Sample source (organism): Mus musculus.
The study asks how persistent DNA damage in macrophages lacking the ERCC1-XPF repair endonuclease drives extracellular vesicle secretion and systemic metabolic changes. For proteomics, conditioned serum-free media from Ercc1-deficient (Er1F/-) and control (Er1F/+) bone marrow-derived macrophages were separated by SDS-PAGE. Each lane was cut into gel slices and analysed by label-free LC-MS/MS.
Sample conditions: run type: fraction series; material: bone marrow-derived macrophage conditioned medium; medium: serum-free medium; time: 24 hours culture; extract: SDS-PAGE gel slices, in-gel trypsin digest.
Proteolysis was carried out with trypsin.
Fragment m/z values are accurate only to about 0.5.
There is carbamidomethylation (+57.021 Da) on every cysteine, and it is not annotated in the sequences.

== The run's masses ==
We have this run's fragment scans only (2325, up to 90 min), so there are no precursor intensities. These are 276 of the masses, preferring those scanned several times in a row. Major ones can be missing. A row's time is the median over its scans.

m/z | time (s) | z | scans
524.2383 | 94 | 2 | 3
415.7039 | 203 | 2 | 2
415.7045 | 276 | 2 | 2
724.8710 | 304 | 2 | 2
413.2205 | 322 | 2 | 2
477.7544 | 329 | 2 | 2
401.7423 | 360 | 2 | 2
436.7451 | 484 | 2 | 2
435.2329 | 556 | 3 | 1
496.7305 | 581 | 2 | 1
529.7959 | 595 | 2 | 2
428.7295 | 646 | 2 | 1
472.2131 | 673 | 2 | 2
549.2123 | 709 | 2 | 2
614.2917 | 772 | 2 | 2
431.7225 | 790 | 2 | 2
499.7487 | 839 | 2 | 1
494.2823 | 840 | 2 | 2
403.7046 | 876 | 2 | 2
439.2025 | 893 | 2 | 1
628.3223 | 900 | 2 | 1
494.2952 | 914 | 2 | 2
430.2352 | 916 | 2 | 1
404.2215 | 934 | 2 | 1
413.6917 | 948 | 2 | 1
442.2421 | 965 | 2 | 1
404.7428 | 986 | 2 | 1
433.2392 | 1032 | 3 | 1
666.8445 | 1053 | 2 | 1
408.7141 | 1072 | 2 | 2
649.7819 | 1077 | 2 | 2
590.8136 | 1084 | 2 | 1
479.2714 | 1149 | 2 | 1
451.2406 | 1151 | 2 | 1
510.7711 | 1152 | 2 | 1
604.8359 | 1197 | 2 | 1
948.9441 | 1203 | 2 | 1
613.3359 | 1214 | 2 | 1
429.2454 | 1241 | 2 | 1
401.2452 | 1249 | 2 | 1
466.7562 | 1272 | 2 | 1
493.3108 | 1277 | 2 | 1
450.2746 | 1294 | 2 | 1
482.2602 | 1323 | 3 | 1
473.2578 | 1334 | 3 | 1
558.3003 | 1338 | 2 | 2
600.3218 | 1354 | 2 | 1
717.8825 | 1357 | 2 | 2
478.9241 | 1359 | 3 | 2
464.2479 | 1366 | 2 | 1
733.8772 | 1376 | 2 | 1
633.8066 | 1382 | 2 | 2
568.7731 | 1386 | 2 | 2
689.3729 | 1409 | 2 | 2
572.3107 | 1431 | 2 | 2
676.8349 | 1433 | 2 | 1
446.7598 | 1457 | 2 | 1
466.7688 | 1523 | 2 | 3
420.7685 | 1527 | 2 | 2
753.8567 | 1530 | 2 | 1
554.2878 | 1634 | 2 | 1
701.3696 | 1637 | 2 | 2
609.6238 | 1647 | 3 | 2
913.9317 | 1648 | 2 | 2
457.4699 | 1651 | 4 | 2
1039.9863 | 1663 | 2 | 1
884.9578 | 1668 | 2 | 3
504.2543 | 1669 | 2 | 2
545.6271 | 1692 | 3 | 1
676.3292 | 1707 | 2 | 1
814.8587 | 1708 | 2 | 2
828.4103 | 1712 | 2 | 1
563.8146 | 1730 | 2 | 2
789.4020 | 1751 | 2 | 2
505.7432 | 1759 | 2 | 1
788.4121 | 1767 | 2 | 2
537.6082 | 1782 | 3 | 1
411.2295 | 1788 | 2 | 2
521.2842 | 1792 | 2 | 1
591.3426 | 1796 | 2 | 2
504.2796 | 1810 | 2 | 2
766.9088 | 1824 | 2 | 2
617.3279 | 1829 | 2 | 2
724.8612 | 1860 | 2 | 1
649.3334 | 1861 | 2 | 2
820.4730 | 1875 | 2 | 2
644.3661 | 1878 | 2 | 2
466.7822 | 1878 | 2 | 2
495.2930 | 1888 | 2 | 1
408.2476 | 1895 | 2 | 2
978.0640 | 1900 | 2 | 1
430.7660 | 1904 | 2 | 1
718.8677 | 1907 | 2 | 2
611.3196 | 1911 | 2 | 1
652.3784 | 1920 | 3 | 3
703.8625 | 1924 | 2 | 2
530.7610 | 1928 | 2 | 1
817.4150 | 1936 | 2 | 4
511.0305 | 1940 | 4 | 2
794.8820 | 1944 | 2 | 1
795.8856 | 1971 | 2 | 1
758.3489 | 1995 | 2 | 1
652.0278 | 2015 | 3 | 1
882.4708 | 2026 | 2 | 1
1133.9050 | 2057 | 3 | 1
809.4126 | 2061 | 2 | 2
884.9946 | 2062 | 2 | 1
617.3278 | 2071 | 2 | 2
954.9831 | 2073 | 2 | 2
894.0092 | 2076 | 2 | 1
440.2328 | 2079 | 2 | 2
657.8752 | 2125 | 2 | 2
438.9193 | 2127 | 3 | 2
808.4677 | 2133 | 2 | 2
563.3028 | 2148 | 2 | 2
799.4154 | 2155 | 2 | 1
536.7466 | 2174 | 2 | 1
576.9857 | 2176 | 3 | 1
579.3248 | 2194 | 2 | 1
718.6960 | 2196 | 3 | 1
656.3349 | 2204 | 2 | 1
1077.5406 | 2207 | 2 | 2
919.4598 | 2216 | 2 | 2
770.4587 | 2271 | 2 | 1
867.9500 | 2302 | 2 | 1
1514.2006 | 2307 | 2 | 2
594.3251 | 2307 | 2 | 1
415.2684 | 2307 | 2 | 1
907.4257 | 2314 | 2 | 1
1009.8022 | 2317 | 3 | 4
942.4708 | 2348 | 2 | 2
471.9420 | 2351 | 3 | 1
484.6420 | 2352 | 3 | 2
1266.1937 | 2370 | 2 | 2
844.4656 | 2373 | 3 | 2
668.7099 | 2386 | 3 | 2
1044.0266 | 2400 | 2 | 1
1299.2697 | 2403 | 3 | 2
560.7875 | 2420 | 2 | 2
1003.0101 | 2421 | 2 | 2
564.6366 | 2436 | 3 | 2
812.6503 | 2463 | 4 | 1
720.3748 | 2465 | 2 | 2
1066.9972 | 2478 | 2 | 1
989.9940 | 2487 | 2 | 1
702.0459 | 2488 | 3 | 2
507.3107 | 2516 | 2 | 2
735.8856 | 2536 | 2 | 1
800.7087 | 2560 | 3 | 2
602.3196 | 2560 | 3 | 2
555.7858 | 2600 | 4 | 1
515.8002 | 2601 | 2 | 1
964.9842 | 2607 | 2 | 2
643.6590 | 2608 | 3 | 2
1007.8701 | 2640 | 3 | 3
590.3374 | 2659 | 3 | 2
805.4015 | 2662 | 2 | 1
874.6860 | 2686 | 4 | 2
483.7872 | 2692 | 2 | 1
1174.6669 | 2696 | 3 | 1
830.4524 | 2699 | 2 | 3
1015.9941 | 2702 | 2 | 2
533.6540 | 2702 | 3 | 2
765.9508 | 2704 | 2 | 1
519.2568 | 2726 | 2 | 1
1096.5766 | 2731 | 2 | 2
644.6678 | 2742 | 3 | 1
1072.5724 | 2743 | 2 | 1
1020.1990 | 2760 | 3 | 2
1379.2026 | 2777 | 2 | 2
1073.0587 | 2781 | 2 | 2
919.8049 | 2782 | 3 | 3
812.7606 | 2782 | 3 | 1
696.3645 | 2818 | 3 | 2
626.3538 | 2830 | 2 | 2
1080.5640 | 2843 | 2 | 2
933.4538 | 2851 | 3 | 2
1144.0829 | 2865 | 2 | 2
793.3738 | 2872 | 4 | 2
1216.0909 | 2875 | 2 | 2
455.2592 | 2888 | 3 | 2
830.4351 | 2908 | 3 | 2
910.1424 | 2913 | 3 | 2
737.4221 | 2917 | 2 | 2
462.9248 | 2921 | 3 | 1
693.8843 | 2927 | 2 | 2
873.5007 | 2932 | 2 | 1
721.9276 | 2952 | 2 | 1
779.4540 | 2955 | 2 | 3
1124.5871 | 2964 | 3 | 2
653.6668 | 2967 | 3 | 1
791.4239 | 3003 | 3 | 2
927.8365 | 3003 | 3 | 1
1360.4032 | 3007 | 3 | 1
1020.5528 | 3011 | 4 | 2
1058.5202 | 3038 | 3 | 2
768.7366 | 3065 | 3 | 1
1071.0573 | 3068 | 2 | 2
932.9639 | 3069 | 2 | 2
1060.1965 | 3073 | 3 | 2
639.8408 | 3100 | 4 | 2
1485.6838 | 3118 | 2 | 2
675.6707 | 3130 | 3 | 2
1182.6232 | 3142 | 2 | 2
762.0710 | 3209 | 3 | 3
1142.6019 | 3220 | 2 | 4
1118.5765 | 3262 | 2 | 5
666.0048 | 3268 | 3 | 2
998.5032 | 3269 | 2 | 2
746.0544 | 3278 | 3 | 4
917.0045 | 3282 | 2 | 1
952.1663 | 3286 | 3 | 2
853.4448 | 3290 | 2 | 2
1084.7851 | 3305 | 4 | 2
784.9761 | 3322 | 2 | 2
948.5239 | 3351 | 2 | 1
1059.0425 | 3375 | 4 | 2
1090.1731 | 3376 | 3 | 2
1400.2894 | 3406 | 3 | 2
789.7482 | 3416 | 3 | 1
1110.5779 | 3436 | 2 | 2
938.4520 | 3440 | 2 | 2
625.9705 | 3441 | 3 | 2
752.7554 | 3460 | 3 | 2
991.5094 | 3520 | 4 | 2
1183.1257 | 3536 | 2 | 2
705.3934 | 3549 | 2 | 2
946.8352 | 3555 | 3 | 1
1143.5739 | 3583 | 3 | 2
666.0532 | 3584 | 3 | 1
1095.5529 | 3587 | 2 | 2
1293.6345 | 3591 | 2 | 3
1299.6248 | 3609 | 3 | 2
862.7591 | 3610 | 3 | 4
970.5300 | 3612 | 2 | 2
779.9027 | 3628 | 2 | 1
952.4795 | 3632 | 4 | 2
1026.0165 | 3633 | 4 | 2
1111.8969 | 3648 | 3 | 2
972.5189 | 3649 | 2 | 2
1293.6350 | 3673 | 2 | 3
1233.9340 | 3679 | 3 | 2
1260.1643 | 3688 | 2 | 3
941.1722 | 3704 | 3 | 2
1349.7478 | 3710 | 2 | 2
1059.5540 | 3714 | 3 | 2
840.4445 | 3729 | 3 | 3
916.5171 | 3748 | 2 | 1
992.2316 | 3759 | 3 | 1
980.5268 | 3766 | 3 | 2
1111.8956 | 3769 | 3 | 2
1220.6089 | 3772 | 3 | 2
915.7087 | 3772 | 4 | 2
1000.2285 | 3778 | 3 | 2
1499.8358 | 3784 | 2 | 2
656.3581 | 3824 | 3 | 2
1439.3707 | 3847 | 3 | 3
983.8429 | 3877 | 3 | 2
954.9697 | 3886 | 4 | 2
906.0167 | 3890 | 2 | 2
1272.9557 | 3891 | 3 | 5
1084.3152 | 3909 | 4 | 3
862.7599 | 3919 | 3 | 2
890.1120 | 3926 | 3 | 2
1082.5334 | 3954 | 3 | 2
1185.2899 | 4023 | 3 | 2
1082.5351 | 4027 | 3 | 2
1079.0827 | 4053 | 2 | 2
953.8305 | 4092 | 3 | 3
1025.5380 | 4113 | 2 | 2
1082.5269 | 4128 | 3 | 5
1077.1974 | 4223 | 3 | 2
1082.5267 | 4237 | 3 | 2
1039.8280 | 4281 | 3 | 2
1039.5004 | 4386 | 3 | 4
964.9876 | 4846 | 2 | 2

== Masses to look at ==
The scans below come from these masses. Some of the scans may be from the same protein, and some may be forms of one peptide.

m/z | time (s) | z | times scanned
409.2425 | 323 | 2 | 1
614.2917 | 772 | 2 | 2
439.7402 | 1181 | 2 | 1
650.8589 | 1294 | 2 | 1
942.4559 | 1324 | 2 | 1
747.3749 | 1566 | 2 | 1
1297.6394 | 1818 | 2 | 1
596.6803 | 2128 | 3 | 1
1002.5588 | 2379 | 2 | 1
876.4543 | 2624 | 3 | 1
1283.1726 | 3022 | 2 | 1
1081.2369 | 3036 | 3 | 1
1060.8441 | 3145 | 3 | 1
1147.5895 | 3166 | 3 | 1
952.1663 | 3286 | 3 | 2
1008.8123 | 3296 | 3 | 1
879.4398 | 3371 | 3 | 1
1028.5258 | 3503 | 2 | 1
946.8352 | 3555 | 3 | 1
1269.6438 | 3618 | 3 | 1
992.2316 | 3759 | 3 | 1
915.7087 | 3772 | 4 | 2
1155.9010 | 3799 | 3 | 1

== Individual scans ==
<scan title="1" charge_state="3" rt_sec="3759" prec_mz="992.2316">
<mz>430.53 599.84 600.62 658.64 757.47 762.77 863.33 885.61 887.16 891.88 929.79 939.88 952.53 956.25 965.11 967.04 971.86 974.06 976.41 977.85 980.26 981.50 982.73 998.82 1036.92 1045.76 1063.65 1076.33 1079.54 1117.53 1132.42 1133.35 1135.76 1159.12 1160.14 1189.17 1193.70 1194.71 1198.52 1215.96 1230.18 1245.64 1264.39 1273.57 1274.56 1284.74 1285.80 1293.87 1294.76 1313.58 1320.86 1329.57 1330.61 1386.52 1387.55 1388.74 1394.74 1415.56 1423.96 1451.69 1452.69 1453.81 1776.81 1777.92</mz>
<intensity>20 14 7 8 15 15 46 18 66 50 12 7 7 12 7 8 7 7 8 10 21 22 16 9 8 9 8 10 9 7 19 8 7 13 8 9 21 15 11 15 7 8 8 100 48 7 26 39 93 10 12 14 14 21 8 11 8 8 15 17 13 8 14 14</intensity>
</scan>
Best candidate: STEAPLIIRPDSGNPLDTVLKVLDILGK
Confidence: 99%
Competing matches: nothing close
From: Nicotinamide phosphoribosyltransferase (Nampt, Q99KQ4)
Annotated peaks:
430.53	y4
599.84	y11(2+)
658.64	y6
757.47	y7
762.77	y14(2+)
863.33	y24(3+)
885.61	y8
887.16	b25(3+)
891.88	y17(2+)
929.79	y26(3+)
980.26	b19-H2O(2+)
981.50	b9
998.82	y9
1045.76	b20(2+)
1132.42	y21(2+)
1159.12	b22(2+)
1189.17	y22(2+)
1193.70	b11
1194.71	b11 isotope
1198.52	y11
1215.96	b23(2+)
1245.64	y23(2+)
1264.39	b24-H2O(2+)
1273.57	b24(2+)
1284.74	y24-H2O(2+)
1293.87	y24(2+)
1313.58	y12
1329.57	y25(2+) or b25(2+)
1386.52	b26(2+)
1451.69	b14
1452.69	b14 isotope
1776.81	b17
1777.92	b17 isotope

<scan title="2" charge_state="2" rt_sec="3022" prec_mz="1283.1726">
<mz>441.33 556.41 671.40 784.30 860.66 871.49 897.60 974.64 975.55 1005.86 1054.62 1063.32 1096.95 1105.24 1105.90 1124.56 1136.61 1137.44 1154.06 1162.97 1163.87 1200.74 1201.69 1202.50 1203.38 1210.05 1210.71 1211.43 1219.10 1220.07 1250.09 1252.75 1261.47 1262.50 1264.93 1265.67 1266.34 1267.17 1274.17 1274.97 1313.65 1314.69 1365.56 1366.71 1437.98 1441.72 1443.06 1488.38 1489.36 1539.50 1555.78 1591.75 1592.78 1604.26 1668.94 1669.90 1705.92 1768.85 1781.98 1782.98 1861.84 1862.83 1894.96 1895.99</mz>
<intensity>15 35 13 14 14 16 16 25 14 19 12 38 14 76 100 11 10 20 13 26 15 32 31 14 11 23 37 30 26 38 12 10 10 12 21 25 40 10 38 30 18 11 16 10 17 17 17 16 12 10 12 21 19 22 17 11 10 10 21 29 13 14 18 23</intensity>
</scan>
Best candidate: IKDAFERNPELQNLLLDDFFK
Confidence: 99%
Competing matches: nothing close
From: 6-phosphogluconate dehydrogenase, decarboxylating (Pgd, Q9DCD0)
Annotated peaks:
441.33	y3
556.41	y4
671.40	y5
860.66	b7
897.60	y7
974.64	b8
975.55	b8 isotope
1005.86	b17(2+)
1054.62	b9-NH3
1063.32	b18(2+)
1105.24	y18(2+)
1124.56	y9
1162.97	y19(2+)
1200.74	b10
1252.75	y10
1274.17	parent-H2O(2+)
1313.65	b11
1314.69	b11 isotope
1441.72	b12
1555.78	b13
1668.94	b14
1669.90	b14 isotope
1705.92	y14
1781.98	b15

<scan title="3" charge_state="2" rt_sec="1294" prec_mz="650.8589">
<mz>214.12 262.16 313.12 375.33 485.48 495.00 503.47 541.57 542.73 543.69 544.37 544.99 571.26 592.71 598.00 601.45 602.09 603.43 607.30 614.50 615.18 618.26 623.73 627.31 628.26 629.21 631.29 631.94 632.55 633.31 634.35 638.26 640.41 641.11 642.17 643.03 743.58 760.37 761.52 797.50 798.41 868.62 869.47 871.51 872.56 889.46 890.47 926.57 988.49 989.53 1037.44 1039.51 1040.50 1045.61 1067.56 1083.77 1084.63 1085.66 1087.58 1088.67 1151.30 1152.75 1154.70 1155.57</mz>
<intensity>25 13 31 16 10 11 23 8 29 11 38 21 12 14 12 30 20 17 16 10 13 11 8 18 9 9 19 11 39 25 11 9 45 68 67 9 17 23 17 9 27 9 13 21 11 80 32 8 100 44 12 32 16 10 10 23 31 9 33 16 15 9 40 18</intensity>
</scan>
Best candidate: VNVVEQEKIDK
Confidence: 99%
Competing matches: nothing close
From: Alpha-enolase (Eno1, P17182)
Annotated peaks:
214.12	b2
262.16	y2
313.12	b3
375.33	y3
495.00	y8(2+)
544.37	y9(2+)
601.45	y10(2+)
632.55	y5
760.37	y6
798.41	b7
889.46	y7
890.47	y7 isotope
926.57	b8
988.49	y8
989.53	y8 isotope
1039.51	b9
1040.50	b9 isotope
1087.58	y9
1088.67	y9 isotope
1154.70	b10
1155.57	b10 isotope

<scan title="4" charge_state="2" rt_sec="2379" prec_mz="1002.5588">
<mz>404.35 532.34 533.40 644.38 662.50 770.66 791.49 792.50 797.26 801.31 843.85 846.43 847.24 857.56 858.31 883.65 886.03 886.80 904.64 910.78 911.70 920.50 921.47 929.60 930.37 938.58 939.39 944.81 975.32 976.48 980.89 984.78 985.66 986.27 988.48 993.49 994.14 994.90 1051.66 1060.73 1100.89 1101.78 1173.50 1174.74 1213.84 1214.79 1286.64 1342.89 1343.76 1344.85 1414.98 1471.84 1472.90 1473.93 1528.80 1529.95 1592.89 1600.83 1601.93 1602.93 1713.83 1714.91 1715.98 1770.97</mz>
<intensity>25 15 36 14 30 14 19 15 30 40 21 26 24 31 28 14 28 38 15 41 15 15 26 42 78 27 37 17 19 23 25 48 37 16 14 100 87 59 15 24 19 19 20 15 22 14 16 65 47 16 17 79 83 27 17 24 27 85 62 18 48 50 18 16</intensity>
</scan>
Best candidate: LAKYNQILRIEEELGSK
Confidence: 99%
Competing matches: nothing close
From: Alpha-enolase (Eno1, P17182)
Annotated peaks:
404.35	y4
533.40	y5
662.50	y6
791.49	y7
801.31	b13(2+)
846.43	y14(2+)
857.56	b14(2+)
886.03	b15(2+)
904.64	y8
910.78	y15(2+)
929.60	b16(2+)
944.81	b8
993.49	parent-H2O(2+)
1060.73	y9
1100.89	b9
1173.50	y10
1213.84	b10
1214.79	b10 isotope
1286.64	y11
1342.89	b11
1343.76	b11 isotope
1414.98	y12
1471.84	b12
1472.90	b12 isotope
1528.80	y13
1600.83	b13
1601.93	b13 isotope
1713.83	b14
1714.91	b14 isotope
1770.97	b15

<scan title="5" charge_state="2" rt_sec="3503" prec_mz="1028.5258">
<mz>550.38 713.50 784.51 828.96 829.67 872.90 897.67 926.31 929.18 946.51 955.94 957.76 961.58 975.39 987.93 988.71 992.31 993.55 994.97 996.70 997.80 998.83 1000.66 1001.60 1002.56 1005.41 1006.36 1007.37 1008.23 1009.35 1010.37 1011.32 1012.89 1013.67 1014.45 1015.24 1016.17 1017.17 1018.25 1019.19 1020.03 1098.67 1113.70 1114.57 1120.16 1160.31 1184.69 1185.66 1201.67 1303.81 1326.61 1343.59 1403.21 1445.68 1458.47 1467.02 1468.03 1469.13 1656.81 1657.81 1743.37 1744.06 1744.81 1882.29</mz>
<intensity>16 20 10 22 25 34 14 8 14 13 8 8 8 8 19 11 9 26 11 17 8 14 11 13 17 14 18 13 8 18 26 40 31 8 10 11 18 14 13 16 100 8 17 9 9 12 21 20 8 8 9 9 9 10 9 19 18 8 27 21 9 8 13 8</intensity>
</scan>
Best candidate: QALSPDM[Oxidation]LATDLAYYLVR
Confidence: 99%
Competing matches: nothing close
From: Argininosuccinate lyase (Asl, Q91YI0)
Annotated peaks:
550.38	y4
713.50	y5
784.51	y6
828.96	y14(2+)
872.90	y15(2+)
897.67	y7
929.18	y16(2+)
1113.70	y9
1114.57	y9 isotope
1184.69	y10
1343.59	b13
1656.81	y14
1657.81	y14 isotope
1744.06	y15

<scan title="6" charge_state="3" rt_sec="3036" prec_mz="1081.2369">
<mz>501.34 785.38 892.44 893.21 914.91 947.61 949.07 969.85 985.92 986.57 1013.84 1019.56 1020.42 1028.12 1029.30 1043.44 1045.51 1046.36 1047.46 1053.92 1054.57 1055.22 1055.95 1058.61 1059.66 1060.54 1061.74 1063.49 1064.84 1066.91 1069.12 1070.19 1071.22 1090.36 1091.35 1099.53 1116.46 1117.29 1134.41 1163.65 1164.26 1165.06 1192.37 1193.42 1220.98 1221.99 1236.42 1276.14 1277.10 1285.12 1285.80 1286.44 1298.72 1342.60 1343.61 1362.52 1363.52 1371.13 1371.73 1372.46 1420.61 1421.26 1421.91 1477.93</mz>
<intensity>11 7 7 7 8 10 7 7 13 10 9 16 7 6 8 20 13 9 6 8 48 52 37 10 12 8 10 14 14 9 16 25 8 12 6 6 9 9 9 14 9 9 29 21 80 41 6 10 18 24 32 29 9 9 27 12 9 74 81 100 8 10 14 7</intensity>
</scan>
Best candidate: DATNVGDEGGFAPNILENKEALELLKTAIAK
Confidence: 99%
Competing matches: nothing close
From: Alpha-enolase (Eno1, P17182)
Annotated peaks:
501.34	b5
785.38	b8-NH3
892.44	y16(2+)
947.61	b27(3+) or y27(3+)
949.07	y17(2+)
985.92	y28(3+)
986.57	y9
1019.56	y29(3+)
1045.51	b11-H2O or y19-H2O(2+)
1054.57	y19(2+)
1063.49	b11
1090.36	y20(2+)
1099.53	y10
1116.46	b12-H2O
1134.41	b12
1163.65	y21(2+)
1192.37	y22(2+)
1220.98	y23(2+)
1285.12	y24(2+)
1342.60	y25(2+)
1371.73	y26(2+)
1477.93	y28(2+)

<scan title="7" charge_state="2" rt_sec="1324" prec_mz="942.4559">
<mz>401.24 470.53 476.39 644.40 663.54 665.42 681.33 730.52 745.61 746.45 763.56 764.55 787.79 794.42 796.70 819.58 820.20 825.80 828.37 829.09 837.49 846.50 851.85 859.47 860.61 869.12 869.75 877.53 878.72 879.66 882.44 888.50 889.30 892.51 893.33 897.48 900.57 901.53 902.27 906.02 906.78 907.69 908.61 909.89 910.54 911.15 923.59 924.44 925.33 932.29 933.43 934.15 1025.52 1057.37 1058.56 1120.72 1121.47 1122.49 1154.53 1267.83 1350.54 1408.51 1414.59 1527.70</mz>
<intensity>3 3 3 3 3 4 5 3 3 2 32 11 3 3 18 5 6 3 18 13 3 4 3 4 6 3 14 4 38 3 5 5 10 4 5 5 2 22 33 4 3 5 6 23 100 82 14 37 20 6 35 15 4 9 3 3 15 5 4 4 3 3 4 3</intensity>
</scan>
Best candidate: IDKLM[Oxidation]IEM[Oxidation]DGTENKSK
Confidence: 99%
Competing matches: nothing close
From: Alpha-enolase (Eno1, P17182)
Annotated peaks:
470.53	b4
476.39	y4
730.52	b6
745.61	y7-H2O
763.56	y7
764.55	y7 isotope
828.37	y14(2+)
859.47	b7
860.61	y8-H2O
869.75	b15(2+)
878.72	y8
879.66	y8 isotope
933.43	parent-H2O(2+)
1025.52	y9
1121.47	b9
1122.49	b9 isotope
1154.53	y10
1267.83	y11
1527.70	y13

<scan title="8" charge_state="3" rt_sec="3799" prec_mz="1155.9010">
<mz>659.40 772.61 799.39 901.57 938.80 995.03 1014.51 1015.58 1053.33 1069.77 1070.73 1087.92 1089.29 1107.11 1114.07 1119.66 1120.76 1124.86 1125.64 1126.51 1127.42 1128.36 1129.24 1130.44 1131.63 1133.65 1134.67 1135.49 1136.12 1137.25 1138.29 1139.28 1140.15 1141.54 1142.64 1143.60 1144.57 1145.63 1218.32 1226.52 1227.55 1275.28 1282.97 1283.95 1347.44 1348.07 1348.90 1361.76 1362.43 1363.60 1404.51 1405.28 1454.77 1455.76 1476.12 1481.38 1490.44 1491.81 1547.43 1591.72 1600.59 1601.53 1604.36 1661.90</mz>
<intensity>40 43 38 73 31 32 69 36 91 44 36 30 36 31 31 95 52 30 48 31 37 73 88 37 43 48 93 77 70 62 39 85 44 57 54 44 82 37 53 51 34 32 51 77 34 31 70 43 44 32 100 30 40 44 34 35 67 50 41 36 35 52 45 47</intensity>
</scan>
Best candidate: HEEM[Oxidation]AQAFEEWNKTELDSFLIEITANILK
Confidence: 99%
Competing matches: nothing close
From: 6-phosphogluconate dehydrogenase, decarboxylating (Pgd, Q9DCD0)
Annotated peaks:
659.40	y6
772.61	y7
901.57	y8
938.80	b15(2+)
1014.51	y9
1015.58	y9 isotope
1053.33	b17(2+)
1087.92	b18-NH3(2+) or b18-H2O(2+)
1089.29	b9
1124.86	y19(2+)
1127.42	y10
1218.32	b10
1226.52	b20(2+)
1282.97	b21(2+)
1347.44	b22(2+)
1361.76	y12
1404.51	b11
1454.77	b24(2+)
1490.44	b25(2+)
1547.43	b26(2+)
1600.59	y27(2+)

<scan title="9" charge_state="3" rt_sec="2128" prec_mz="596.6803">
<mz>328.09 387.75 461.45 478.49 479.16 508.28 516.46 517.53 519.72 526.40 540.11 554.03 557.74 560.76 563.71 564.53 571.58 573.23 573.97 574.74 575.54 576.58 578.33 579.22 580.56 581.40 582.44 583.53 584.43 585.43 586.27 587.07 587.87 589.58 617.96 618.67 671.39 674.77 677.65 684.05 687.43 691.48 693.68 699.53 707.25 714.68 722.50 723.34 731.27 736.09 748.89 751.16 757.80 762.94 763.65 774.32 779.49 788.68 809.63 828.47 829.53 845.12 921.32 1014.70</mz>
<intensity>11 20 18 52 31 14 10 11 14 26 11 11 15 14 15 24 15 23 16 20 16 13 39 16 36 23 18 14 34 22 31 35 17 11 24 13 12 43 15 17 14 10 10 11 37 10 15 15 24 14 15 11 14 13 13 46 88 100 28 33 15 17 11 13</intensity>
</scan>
Best candidate: VLDILGKKFPVTENSK
Confidence: 99%
Competing matches: nothing close
From: Nicotinamide phosphoribosyltransferase (Nampt, Q99KQ4)
Annotated peaks:
328.09	b3
461.45	y8(2+)
578.33	y5
579.22	y5 isotope
589.58	y10(2+)
617.96	y11(2+)
674.77	y12(2+)
731.27	y13(2+)
774.32	y7
788.68	y14(2+)
845.12	y15(2+)
921.32	y8
1014.70	b9

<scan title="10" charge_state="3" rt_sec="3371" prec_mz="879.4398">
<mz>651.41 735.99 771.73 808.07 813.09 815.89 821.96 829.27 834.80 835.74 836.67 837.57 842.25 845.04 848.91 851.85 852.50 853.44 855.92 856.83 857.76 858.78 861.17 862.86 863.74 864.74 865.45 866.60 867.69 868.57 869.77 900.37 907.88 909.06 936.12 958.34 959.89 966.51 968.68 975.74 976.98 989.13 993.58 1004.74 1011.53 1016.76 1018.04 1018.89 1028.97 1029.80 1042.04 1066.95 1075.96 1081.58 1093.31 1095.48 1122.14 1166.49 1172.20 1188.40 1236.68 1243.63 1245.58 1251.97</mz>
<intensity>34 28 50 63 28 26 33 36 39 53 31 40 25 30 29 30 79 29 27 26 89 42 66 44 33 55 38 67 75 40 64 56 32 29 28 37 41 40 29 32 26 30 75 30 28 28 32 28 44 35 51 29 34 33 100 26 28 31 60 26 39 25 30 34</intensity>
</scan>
Best candidate: AEM[Oxidation]QQILQGLDKVAEEWAQGTFK
Confidence: 99%
Competing matches: nothing close
From: Argininosuccinate lyase (Asl, Q91YI0)
Annotated peaks:
651.41	y6
735.99	b13(2+)
771.73	b14(2+)
813.09	y21(3+)
837.57	y7
855.92	y22(3+)
900.37	b16(2+)
958.34	b8
966.51	y8
993.58	b17(2+)
1028.97	b18(2+)
1093.31	b19(2+)
1095.48	y9
1166.49	y10
1172.20	b21(2+)
1243.63	b11
1245.58	b22(2+)

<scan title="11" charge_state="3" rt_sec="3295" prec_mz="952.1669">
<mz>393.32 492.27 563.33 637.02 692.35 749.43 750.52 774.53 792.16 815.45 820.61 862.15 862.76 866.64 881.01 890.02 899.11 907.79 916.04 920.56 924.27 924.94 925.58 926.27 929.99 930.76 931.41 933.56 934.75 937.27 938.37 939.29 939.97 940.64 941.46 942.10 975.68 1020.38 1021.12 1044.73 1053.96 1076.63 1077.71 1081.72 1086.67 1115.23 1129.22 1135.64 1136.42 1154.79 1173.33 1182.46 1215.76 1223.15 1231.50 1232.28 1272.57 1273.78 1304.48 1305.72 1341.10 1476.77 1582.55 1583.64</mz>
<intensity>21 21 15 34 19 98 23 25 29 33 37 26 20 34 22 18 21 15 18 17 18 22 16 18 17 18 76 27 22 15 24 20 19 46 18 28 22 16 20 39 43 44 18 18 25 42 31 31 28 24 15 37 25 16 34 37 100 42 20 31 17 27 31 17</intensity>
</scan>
Best candidate: GTGKWTAISALEYGM[Oxidation]PVTLIGEAVFAR
Confidence: 99%
Competing matches: nothing close
From: 6-phosphogluconate dehydrogenase, decarboxylating (Pgd, Q9DCD0)
Annotated peaks:
393.32	y3
492.27	y4
563.33	y5
637.02	y12(2+)
692.35	y6
749.43	y7
750.52	y7 isotope
792.16	b15(2+)
815.45	b8
820.61	y15(2+)
890.02	b17(2+)
931.41	b18-H2O(2+)
940.64	b18(2+)
975.68	y9
1020.38	y19(2+)
1044.73	b20-H2O(2+)
1053.96	b20(2+)
1076.63	y10
1077.71	y10 isotope
1086.67	b11
1173.33	b23-H2O(2+)
1182.46	b23(2+)
1215.76	b12
1231.50	b24(2+)
1272.57	y12
1341.10	b26(2+)
1476.77	y14

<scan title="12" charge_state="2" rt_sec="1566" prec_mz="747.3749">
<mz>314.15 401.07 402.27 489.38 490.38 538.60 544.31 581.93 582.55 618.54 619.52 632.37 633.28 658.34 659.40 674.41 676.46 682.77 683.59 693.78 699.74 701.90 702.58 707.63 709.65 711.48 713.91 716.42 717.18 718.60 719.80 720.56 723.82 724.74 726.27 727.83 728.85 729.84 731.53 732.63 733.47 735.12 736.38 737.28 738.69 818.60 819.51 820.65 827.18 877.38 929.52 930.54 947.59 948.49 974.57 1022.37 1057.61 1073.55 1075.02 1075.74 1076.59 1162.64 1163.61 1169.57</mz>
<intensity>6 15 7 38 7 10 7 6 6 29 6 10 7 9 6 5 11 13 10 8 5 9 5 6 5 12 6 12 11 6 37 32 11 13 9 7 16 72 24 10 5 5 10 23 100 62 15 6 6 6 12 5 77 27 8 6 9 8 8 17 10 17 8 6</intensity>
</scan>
Best candidate: [Acetyl]-STTSKESLESNLR
Confidence: 99%
Competing matches: nothing close
From: Ifit2 protein (Ifit2, Q6GTM0)
Annotated peaks:
314.15	b3-H2O
489.38	y4
490.38	y4 isotope
538.60	y9(2+)
581.93	y10(2+)
618.54	y5
619.52	y5 isotope
632.37	y11(2+)
658.34	b6-H2O
676.46	b6
731.53	y6
732.63	y6 isotope
738.69	parent-H2O(2+)
818.60	y7
819.51	y7 isotope
947.59	y8
948.49	y8 isotope
1075.74	y9
1076.59	y9 isotope
1162.64	y10
1163.61	y10 isotope

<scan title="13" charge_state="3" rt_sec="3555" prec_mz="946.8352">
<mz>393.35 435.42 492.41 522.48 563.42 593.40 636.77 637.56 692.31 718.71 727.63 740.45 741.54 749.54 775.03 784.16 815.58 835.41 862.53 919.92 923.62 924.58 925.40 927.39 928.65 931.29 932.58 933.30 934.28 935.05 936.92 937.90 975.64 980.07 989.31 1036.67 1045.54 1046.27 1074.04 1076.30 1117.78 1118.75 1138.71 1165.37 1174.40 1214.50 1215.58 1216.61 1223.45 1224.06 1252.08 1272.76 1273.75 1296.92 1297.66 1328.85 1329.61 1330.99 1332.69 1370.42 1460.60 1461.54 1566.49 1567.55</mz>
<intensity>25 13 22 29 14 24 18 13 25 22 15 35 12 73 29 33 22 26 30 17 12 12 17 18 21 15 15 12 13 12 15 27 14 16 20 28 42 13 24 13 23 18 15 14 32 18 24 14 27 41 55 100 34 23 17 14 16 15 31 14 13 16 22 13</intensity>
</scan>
Compared with scan 11, the neutral mass is about 16.00 Da lighter. Recurring here: scan 11's b12, y3, y4, y5, y6, y7, y9 and y12. Shifted by that mass, divided by the ion's charge: scan 11's b15(2+) to 784.16, b18(2+) to 932.58, b20(2+) to 1045.54, b23(2+) to 1174.40, b26(2+) to 1332.69.
Best candidate: GTGKWTAISALEYGMPVTLIGEAVFAR
Confidence: 99%
Competing matches: nothing close
From: 6-phosphogluconate dehydrogenase, decarboxylating (Pgd, Q9DCD0)
Annotated peaks:
393.35	y3
492.41	y4
563.42	y5
692.31	y6
718.71	b14(2+)
749.54	y7
775.03	b15-H2O(2+)
784.16	b15(2+)
815.58	b8
862.53	y8
923.62	b18-H2O(2+)
932.58	b18(2+)
975.64	y9
980.07	b19-H2O(2+)
989.31	b19(2+)
1036.67	b20-H2O(2+)
1045.54	b20(2+)
1074.04	b21(2+)
1138.71	b22(2+)
1165.37	b23-H2O(2+)
1174.40	b23(2+)
1215.58	b12
1216.61	b12 isotope
1224.06	b24(2+)
1272.76	y12
1273.75	y12 isotope
1297.66	b25(2+)
1332.69	b26(2+)

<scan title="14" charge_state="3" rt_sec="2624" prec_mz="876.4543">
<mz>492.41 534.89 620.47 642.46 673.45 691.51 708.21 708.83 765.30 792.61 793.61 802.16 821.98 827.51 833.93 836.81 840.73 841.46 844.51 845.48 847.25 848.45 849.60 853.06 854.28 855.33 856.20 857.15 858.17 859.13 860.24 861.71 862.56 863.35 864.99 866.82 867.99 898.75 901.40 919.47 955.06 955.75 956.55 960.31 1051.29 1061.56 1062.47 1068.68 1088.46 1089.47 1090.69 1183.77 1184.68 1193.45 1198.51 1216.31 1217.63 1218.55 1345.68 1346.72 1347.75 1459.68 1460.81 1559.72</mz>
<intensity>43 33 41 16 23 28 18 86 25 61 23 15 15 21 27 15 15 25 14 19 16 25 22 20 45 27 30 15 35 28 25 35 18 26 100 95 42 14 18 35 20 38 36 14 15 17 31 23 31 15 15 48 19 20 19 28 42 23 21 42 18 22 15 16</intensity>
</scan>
Best candidate: EIFDSRGNPTVEVDLYTAKGLFR
Confidence: 99%
Competing matches: nothing close
From: Alpha-enolase (Eno1, P17182)
Annotated peaks:
492.41	y4
534.89	y9(2+)
620.47	y5
673.45	b12(2+) or y6-H2O
691.51	y6
708.83	y19(3+)
792.61	y7
793.61	y7 isotope
919.47	b8
955.75	y8
1062.47	y19(2+)
1068.68	y9
1183.77	y10
1184.68	y10 isotope
1193.45	y21(2+)
1345.68	b12
1559.72	b14

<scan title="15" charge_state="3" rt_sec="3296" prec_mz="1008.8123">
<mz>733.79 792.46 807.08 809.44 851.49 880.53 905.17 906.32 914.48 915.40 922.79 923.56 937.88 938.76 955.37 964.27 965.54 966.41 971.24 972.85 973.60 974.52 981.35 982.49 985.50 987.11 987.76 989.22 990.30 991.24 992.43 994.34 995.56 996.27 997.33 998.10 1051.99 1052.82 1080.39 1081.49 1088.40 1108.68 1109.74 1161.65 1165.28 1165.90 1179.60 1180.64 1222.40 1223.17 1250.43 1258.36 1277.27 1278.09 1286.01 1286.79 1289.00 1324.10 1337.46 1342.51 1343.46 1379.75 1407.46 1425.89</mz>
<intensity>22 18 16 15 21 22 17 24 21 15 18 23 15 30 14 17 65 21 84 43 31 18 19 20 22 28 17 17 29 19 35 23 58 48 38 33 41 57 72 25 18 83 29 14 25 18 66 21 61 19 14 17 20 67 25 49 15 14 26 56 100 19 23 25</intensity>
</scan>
Best candidate: NPELQNLLLDDFFKSAVDNCQDSWR
Confidence: 99%
Competing matches: nothing close
From: 6-phosphogluconate dehydrogenase, decarboxylating (Pgd, Q9DCD0)
Annotated peaks:
792.46	b7-NH3
807.08	y13(2+)
809.44	b7
851.49	y6
880.53	y14(2+)
923.56	b16(2+)
937.88	y15(2+)
938.76	y23(3+)
965.54	y7
966.41	y7 isotope
972.85	b17(2+)
995.56	y16(2+)
1051.99	y17(2+)
1080.39	y8
1081.49	y8 isotope
1108.68	y18(2+)
1165.28	y19(2+)
1179.60	y9
1180.64	y9 isotope
1222.40	y20(2+)
1250.43	y10
1286.01	y21(2+)
1337.46	y11
1342.51	y22(2+)
1407.46	y23(2+)
1425.89	b24(2+)

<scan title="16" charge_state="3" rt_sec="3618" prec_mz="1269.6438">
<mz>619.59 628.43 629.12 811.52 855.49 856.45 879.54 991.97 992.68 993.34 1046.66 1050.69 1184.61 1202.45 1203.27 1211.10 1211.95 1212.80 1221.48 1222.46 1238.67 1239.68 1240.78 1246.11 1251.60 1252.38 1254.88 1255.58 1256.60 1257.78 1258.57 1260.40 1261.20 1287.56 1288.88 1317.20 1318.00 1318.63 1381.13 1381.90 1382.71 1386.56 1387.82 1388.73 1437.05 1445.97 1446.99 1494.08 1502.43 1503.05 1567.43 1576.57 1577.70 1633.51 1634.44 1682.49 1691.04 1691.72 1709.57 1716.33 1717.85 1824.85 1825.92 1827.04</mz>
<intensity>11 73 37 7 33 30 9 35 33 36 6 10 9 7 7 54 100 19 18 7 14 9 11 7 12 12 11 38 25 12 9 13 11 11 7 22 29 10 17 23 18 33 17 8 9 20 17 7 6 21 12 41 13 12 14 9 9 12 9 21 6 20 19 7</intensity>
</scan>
Best candidate: AGQAVDDFIEKLVPLLDTGDIIIDGGNSEYRDTTR
Confidence: 90%
Competing matches: nothing close
From: 6-phosphogluconate dehydrogenase, decarboxylating (Pgd, Q9DCD0)
Annotated peaks:
628.43	y11(2+) or y17(3+)
811.52	y6
855.49	b16(2+) or y15(2+)
991.97	y18(2+) or b19(2+)
1046.66	b10
1211.10	y22(2+)
1211.95	b34(3+)
1246.11	y34(3+)
1251.60	y23-H2O(2+)
1255.58	y11
1256.60	y11 isotope
1260.40	y23(2+)
1287.56	b12
1317.20	y24(2+)
1381.13	y25(2+)
1386.56	b13
1445.97	y26(2+)
1502.43	y27(2+)
1633.51	y29(2+)
1691.04	y30(2+)
1691.72	y15-H2O or b16-H2O
1716.33	b32(2+)
1824.85	y16 or b17

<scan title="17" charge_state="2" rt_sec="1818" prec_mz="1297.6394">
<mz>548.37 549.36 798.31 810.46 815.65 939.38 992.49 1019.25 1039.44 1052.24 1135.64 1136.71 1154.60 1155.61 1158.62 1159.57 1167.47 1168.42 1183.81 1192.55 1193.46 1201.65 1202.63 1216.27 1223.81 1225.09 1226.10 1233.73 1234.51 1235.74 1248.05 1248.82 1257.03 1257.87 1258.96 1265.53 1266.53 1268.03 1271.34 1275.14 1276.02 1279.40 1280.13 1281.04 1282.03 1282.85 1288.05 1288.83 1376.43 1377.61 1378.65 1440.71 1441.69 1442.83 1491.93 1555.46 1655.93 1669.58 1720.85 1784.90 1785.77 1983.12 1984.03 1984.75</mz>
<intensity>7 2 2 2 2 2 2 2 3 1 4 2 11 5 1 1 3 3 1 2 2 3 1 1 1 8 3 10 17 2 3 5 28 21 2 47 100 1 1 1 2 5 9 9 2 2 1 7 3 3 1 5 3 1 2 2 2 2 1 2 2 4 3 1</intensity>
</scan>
Relative to scan 3, the neutral mass is about 1293.56 Da heavier. The peaks in common include that scan's b9 and b10. Shifted by that mass, divided by the ion's charge: that scan's y10(2+) to 1248.05 (y21(2+) here).
Best candidate: VNVVEQEKIDKLM[Oxidation]IEM[Oxidation]DGTENK
Confidence: 90%
Competing matches: nothing close
From: Alpha-enolase (Eno1, P17182)
Annotated peaks:
548.37	y5
549.36	y5 isotope
1039.44	b9
1154.60	b10
1155.61	b10 isotope
1248.05	y21(2+)
1265.53	b11-NH3
1288.83	parent-H2O(2+)
1377.61	b12-H2O
1378.65	b12-H2O isotope
1440.71	y12
1441.69	y12 isotope

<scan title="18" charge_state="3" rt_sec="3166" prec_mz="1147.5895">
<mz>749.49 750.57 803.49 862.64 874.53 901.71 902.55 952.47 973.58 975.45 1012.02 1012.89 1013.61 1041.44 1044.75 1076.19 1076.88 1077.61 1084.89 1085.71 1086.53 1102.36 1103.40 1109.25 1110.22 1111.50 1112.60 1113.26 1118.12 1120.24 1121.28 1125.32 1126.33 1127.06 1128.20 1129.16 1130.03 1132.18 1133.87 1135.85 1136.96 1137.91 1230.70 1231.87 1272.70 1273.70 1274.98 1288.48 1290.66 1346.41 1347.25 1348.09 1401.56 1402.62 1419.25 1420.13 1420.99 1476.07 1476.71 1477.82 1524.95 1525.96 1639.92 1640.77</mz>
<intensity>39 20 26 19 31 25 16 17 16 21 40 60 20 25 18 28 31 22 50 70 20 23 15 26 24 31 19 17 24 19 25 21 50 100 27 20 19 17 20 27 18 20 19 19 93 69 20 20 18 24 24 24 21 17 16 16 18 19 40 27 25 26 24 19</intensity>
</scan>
Relative to scan 11, the neutral mass is about 586.27 Da heavier. The peaks in common include scan 11's y7, y9, y12 and y14. Shifted by that mass, divided by the ion's charge: scan 11's b8 to 1401.56 (b14 here), b15(2+) to 1084.89 (b21(2+) here), b24(2+) to 1524.95 (b30(2+) here).
Best candidate: DSAGQKGTGKWTAISALEYGM[Oxidation]PVTLIGEAVFAR
Confidence: 90%
Competing matches: nothing close
From: 6-phosphogluconate dehydrogenase, decarboxylating (Pgd, Q9DCD0)
Annotated peaks:
749.49	y7
750.57	y7 isotope
862.64	y8
901.71	b18(2+)
952.47	y27(3+)
975.45	y9
1076.88	y20(2+) or y10
1084.89	b21(2+)
1133.87	b22(2+)
1272.70	y12
1273.70	y12 isotope
1288.48	b13
1401.56	b14
1402.62	b14 isotope
1476.71	y14
1477.82	y14 isotope
1524.95	b30(2+)
1639.92	y15
1640.77	y15 isotope

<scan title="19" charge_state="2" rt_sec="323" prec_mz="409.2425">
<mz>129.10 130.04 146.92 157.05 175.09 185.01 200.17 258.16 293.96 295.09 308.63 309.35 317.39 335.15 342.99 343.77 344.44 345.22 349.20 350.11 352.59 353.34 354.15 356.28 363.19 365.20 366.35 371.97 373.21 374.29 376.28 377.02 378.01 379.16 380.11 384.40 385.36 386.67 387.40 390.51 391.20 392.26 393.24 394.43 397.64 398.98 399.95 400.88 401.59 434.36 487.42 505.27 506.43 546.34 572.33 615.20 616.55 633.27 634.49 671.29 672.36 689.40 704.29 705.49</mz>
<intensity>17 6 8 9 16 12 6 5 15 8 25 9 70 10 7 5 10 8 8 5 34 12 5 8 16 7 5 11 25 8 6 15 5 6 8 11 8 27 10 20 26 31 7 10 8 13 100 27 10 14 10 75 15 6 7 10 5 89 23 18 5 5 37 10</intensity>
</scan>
Best candidate: IAKAASEK
Confidence: 99%
Competing matches: nothing close
From: Alpha-enolase (Eno1, P17182)
Annotated peaks:
129.10	y1-H2O
146.92	y1
157.05	a2
185.01	b2
258.16	y2-H2O
317.39	y6(2+)
352.59	y7(2+)
363.19	y3
399.95	parent-H2O(2+)
505.27	y5
506.43	y5 isotope
633.27	y6
671.29	b7
672.36	b7 isotope
704.29	y7
705.49	y7 isotope

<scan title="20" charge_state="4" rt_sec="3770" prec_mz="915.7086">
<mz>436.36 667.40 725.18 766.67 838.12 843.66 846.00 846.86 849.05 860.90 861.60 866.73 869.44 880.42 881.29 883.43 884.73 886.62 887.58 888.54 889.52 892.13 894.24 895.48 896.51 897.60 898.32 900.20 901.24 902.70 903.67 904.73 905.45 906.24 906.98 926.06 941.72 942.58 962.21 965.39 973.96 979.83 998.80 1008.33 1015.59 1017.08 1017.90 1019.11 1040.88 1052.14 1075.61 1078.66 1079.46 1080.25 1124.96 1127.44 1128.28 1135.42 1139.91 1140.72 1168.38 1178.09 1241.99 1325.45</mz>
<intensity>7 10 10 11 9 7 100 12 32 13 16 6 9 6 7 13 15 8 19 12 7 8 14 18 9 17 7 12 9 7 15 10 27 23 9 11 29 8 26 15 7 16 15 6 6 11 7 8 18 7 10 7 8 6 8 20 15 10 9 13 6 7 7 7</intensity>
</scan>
Best candidate: [Acetyl]-AQADIALIGLAVM[Oxidation]GQNLILNM[Oxidation]NDHGFVVCAFNR
Confidence: 99%
Competing matches: nothing close
From: 6-phosphogluconate dehydrogenase, decarboxylating (Pgd, Q9DCD0)
Annotated peaks:
436.36	y3
667.40	y5
849.05	y14(2+)
869.44	b17(2+)
895.48	b9
896.51	b9 isotope
905.45	y15(2+)
926.06	b18(2+)
941.72	y25(3+)
962.21	y16(2+)
1017.08	y27(3+)
1075.61	y18(2+)
1079.46	b11
1139.91	y19(2+)
1168.38	y20(2+)

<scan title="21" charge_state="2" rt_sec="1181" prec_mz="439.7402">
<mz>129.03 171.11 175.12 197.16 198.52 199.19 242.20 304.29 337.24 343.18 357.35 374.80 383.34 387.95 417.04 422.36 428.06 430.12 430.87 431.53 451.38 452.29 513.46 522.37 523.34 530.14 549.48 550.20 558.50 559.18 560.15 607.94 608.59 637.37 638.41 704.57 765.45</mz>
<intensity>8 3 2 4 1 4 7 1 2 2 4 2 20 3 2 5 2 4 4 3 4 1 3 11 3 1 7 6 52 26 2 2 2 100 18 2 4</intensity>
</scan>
Best candidate: IKDAFER
Confidence: 99%
Competing matches: nothing close
From: 6-phosphogluconate dehydrogenase, decarboxylating (Pgd, Q9DCD0)
Annotated peaks:
242.20	b2
304.29	y2
357.35	b3
383.34	y6(2+)
430.87	parent-H2O(2+)
451.38	y3
452.29	y3 isotope
522.37	y4
523.34	y4 isotope
637.37	y5
638.41	y5 isotope
704.57	b6
765.45	y6

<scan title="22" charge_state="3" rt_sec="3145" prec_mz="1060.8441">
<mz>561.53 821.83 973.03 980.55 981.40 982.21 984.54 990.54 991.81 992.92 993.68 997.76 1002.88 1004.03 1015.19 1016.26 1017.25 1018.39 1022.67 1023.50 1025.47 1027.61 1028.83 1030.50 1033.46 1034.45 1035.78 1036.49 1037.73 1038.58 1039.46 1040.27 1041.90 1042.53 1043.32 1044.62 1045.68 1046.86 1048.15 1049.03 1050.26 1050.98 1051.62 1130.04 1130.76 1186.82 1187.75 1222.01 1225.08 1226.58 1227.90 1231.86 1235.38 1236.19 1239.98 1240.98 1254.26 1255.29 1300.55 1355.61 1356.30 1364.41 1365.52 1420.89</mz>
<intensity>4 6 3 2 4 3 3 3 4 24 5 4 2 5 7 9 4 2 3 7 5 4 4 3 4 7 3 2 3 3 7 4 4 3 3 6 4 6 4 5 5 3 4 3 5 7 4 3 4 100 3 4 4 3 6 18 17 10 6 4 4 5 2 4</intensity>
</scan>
Compared with scan 15, the neutral mass is about 156.10 Da heavier. The peaks in common include scan 15's b17(2+). Moved by the same mass, divided by the ion's charge: scan 15's y15(2+) to 1016.26 (y16(2+) here), y17(2+) to 1130.04 (y18(2+) here), y22(2+) to 1420.89 (y23(2+) here).
Best candidate: NPELQNLLLDDFFKSAVDNCQDSWRR
Confidence: 90%
Competing matches: nothing close
From: 6-phosphogluconate dehydrogenase, decarboxylating (Pgd, Q9DCD0)
Annotated peaks:
973.03	b17(2+)
1016.26	y16(2+)
1130.04	y18(2+)
1420.89	y23(2+)

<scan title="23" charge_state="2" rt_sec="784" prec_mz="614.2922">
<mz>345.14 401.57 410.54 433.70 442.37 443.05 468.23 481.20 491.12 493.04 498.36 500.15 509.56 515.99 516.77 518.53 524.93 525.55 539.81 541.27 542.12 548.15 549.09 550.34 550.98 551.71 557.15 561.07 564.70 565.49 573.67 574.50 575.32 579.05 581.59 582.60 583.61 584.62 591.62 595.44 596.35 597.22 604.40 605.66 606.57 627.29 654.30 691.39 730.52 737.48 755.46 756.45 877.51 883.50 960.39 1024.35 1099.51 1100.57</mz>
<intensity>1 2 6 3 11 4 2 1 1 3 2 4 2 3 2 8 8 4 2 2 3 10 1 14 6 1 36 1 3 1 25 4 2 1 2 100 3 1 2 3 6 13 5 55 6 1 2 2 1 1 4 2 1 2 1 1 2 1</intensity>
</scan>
Best candidate: DNDKTRFM[Oxidation]GK
Confidence: 99%
Competing matches: nothing close
From: Alpha-enolase (Eno1, P17182)
Annotated peaks:
442.37	y7(2+)
557.15	y9(2+) or b5-NH3
605.66	parent-H2O(2+)
755.46	y6
756.45	y6 isotope

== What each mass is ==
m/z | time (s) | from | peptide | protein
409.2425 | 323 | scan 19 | IAKAASEK | Eno1
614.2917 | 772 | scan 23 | DNDKTRFM[Oxidation]GK | Eno1
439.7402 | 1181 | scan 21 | IKDAFER | Pgd
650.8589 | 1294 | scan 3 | VNVVEQEKIDK | Eno1
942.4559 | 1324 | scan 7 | IDKLM[Oxidation]IEM[Oxidation]DGTENKSK | Eno1
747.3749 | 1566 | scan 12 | [Acetyl]-STTSKESLESNLR | Ifit2
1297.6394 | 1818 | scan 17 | VNVVEQEKIDKLM[Oxidation]IEM[Oxidation]DGTENK | Eno1
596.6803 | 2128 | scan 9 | VLDILGKKFPVTENSK | Nampt
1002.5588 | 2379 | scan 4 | LAKYNQILRIEEELGSK | Eno1
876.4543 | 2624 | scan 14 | EIFDSRGNPTVEVDLYTAKGLFR | Eno1
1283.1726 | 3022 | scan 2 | IKDAFERNPELQNLLLDDFFK | Pgd
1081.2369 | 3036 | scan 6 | DATNVGDEGGFAPNILENKEALELLKTAIAK | Eno1
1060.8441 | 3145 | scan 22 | NPELQNLLLDDFFKSAVDNCQDSWRR | Pgd
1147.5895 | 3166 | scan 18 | DSAGQKGTGKWTAISALEYGM[Oxidation]PVTLIGEAVFAR | Pgd
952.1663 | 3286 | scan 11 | GTGKWTAISALEYGM[Oxidation]PVTLIGEAVFAR | Pgd
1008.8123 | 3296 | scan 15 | NPELQNLLLDDFFKSAVDNCQDSWR | Pgd
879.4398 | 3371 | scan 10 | AEM[Oxidation]QQILQGLDKVAEEWAQGTFK | Asl
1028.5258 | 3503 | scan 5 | QALSPDM[Oxidation]LATDLAYYLVR | Asl
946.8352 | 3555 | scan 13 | GTGKWTAISALEYGMPVTLIGEAVFAR | Pgd
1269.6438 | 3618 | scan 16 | AGQAVDDFIEKLVPLLDTGDIIIDGGNSEYRDTTR | Pgd
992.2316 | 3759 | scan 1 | STEAPLIIRPDSGNPLDTVLKVLDILGK | Nampt
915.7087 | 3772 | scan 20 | [Acetyl]-AQADIALIGLAVM[Oxidation]GQNLILNM[Oxidation]NDHGFVVCAFNR | Pgd
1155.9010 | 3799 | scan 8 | HEEM[Oxidation]AQAFEEWNKTELDSFLIEITANILK | Pgd

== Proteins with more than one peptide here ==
- Scans 1 and 9: 2 peptides of Nicotinamide phosphoribosyltransferase (Nampt, Q99KQ4). These scans cover residues 303-339 of its 491 residues.
- Scans 2, 8, 11, 13, 15, 16, 18, 20, 21 and 22: 9 peptides of 6-phosphogluconate dehydrogenase, decarboxylating (Pgd, Q9DCD0). These scans cover residues 2-34, 77-111, 213-241, 256-288 and 376-408 of its 483 residues.
- Scans 3, 4, 6, 7, 14, 17, 19 and 23: 8 peptides of Alpha-enolase (Eno1, P17182). These scans cover residues 10-32, 51-60, 82-105, 203-233, 328-335 and 404-420 of its 434 residues.
- Scans 5 and 10: 2 peptides of Argininosuccinate lyase (Asl, Q91YI0). These scans cover residues 58-80 and 362-379 of its 464 residues.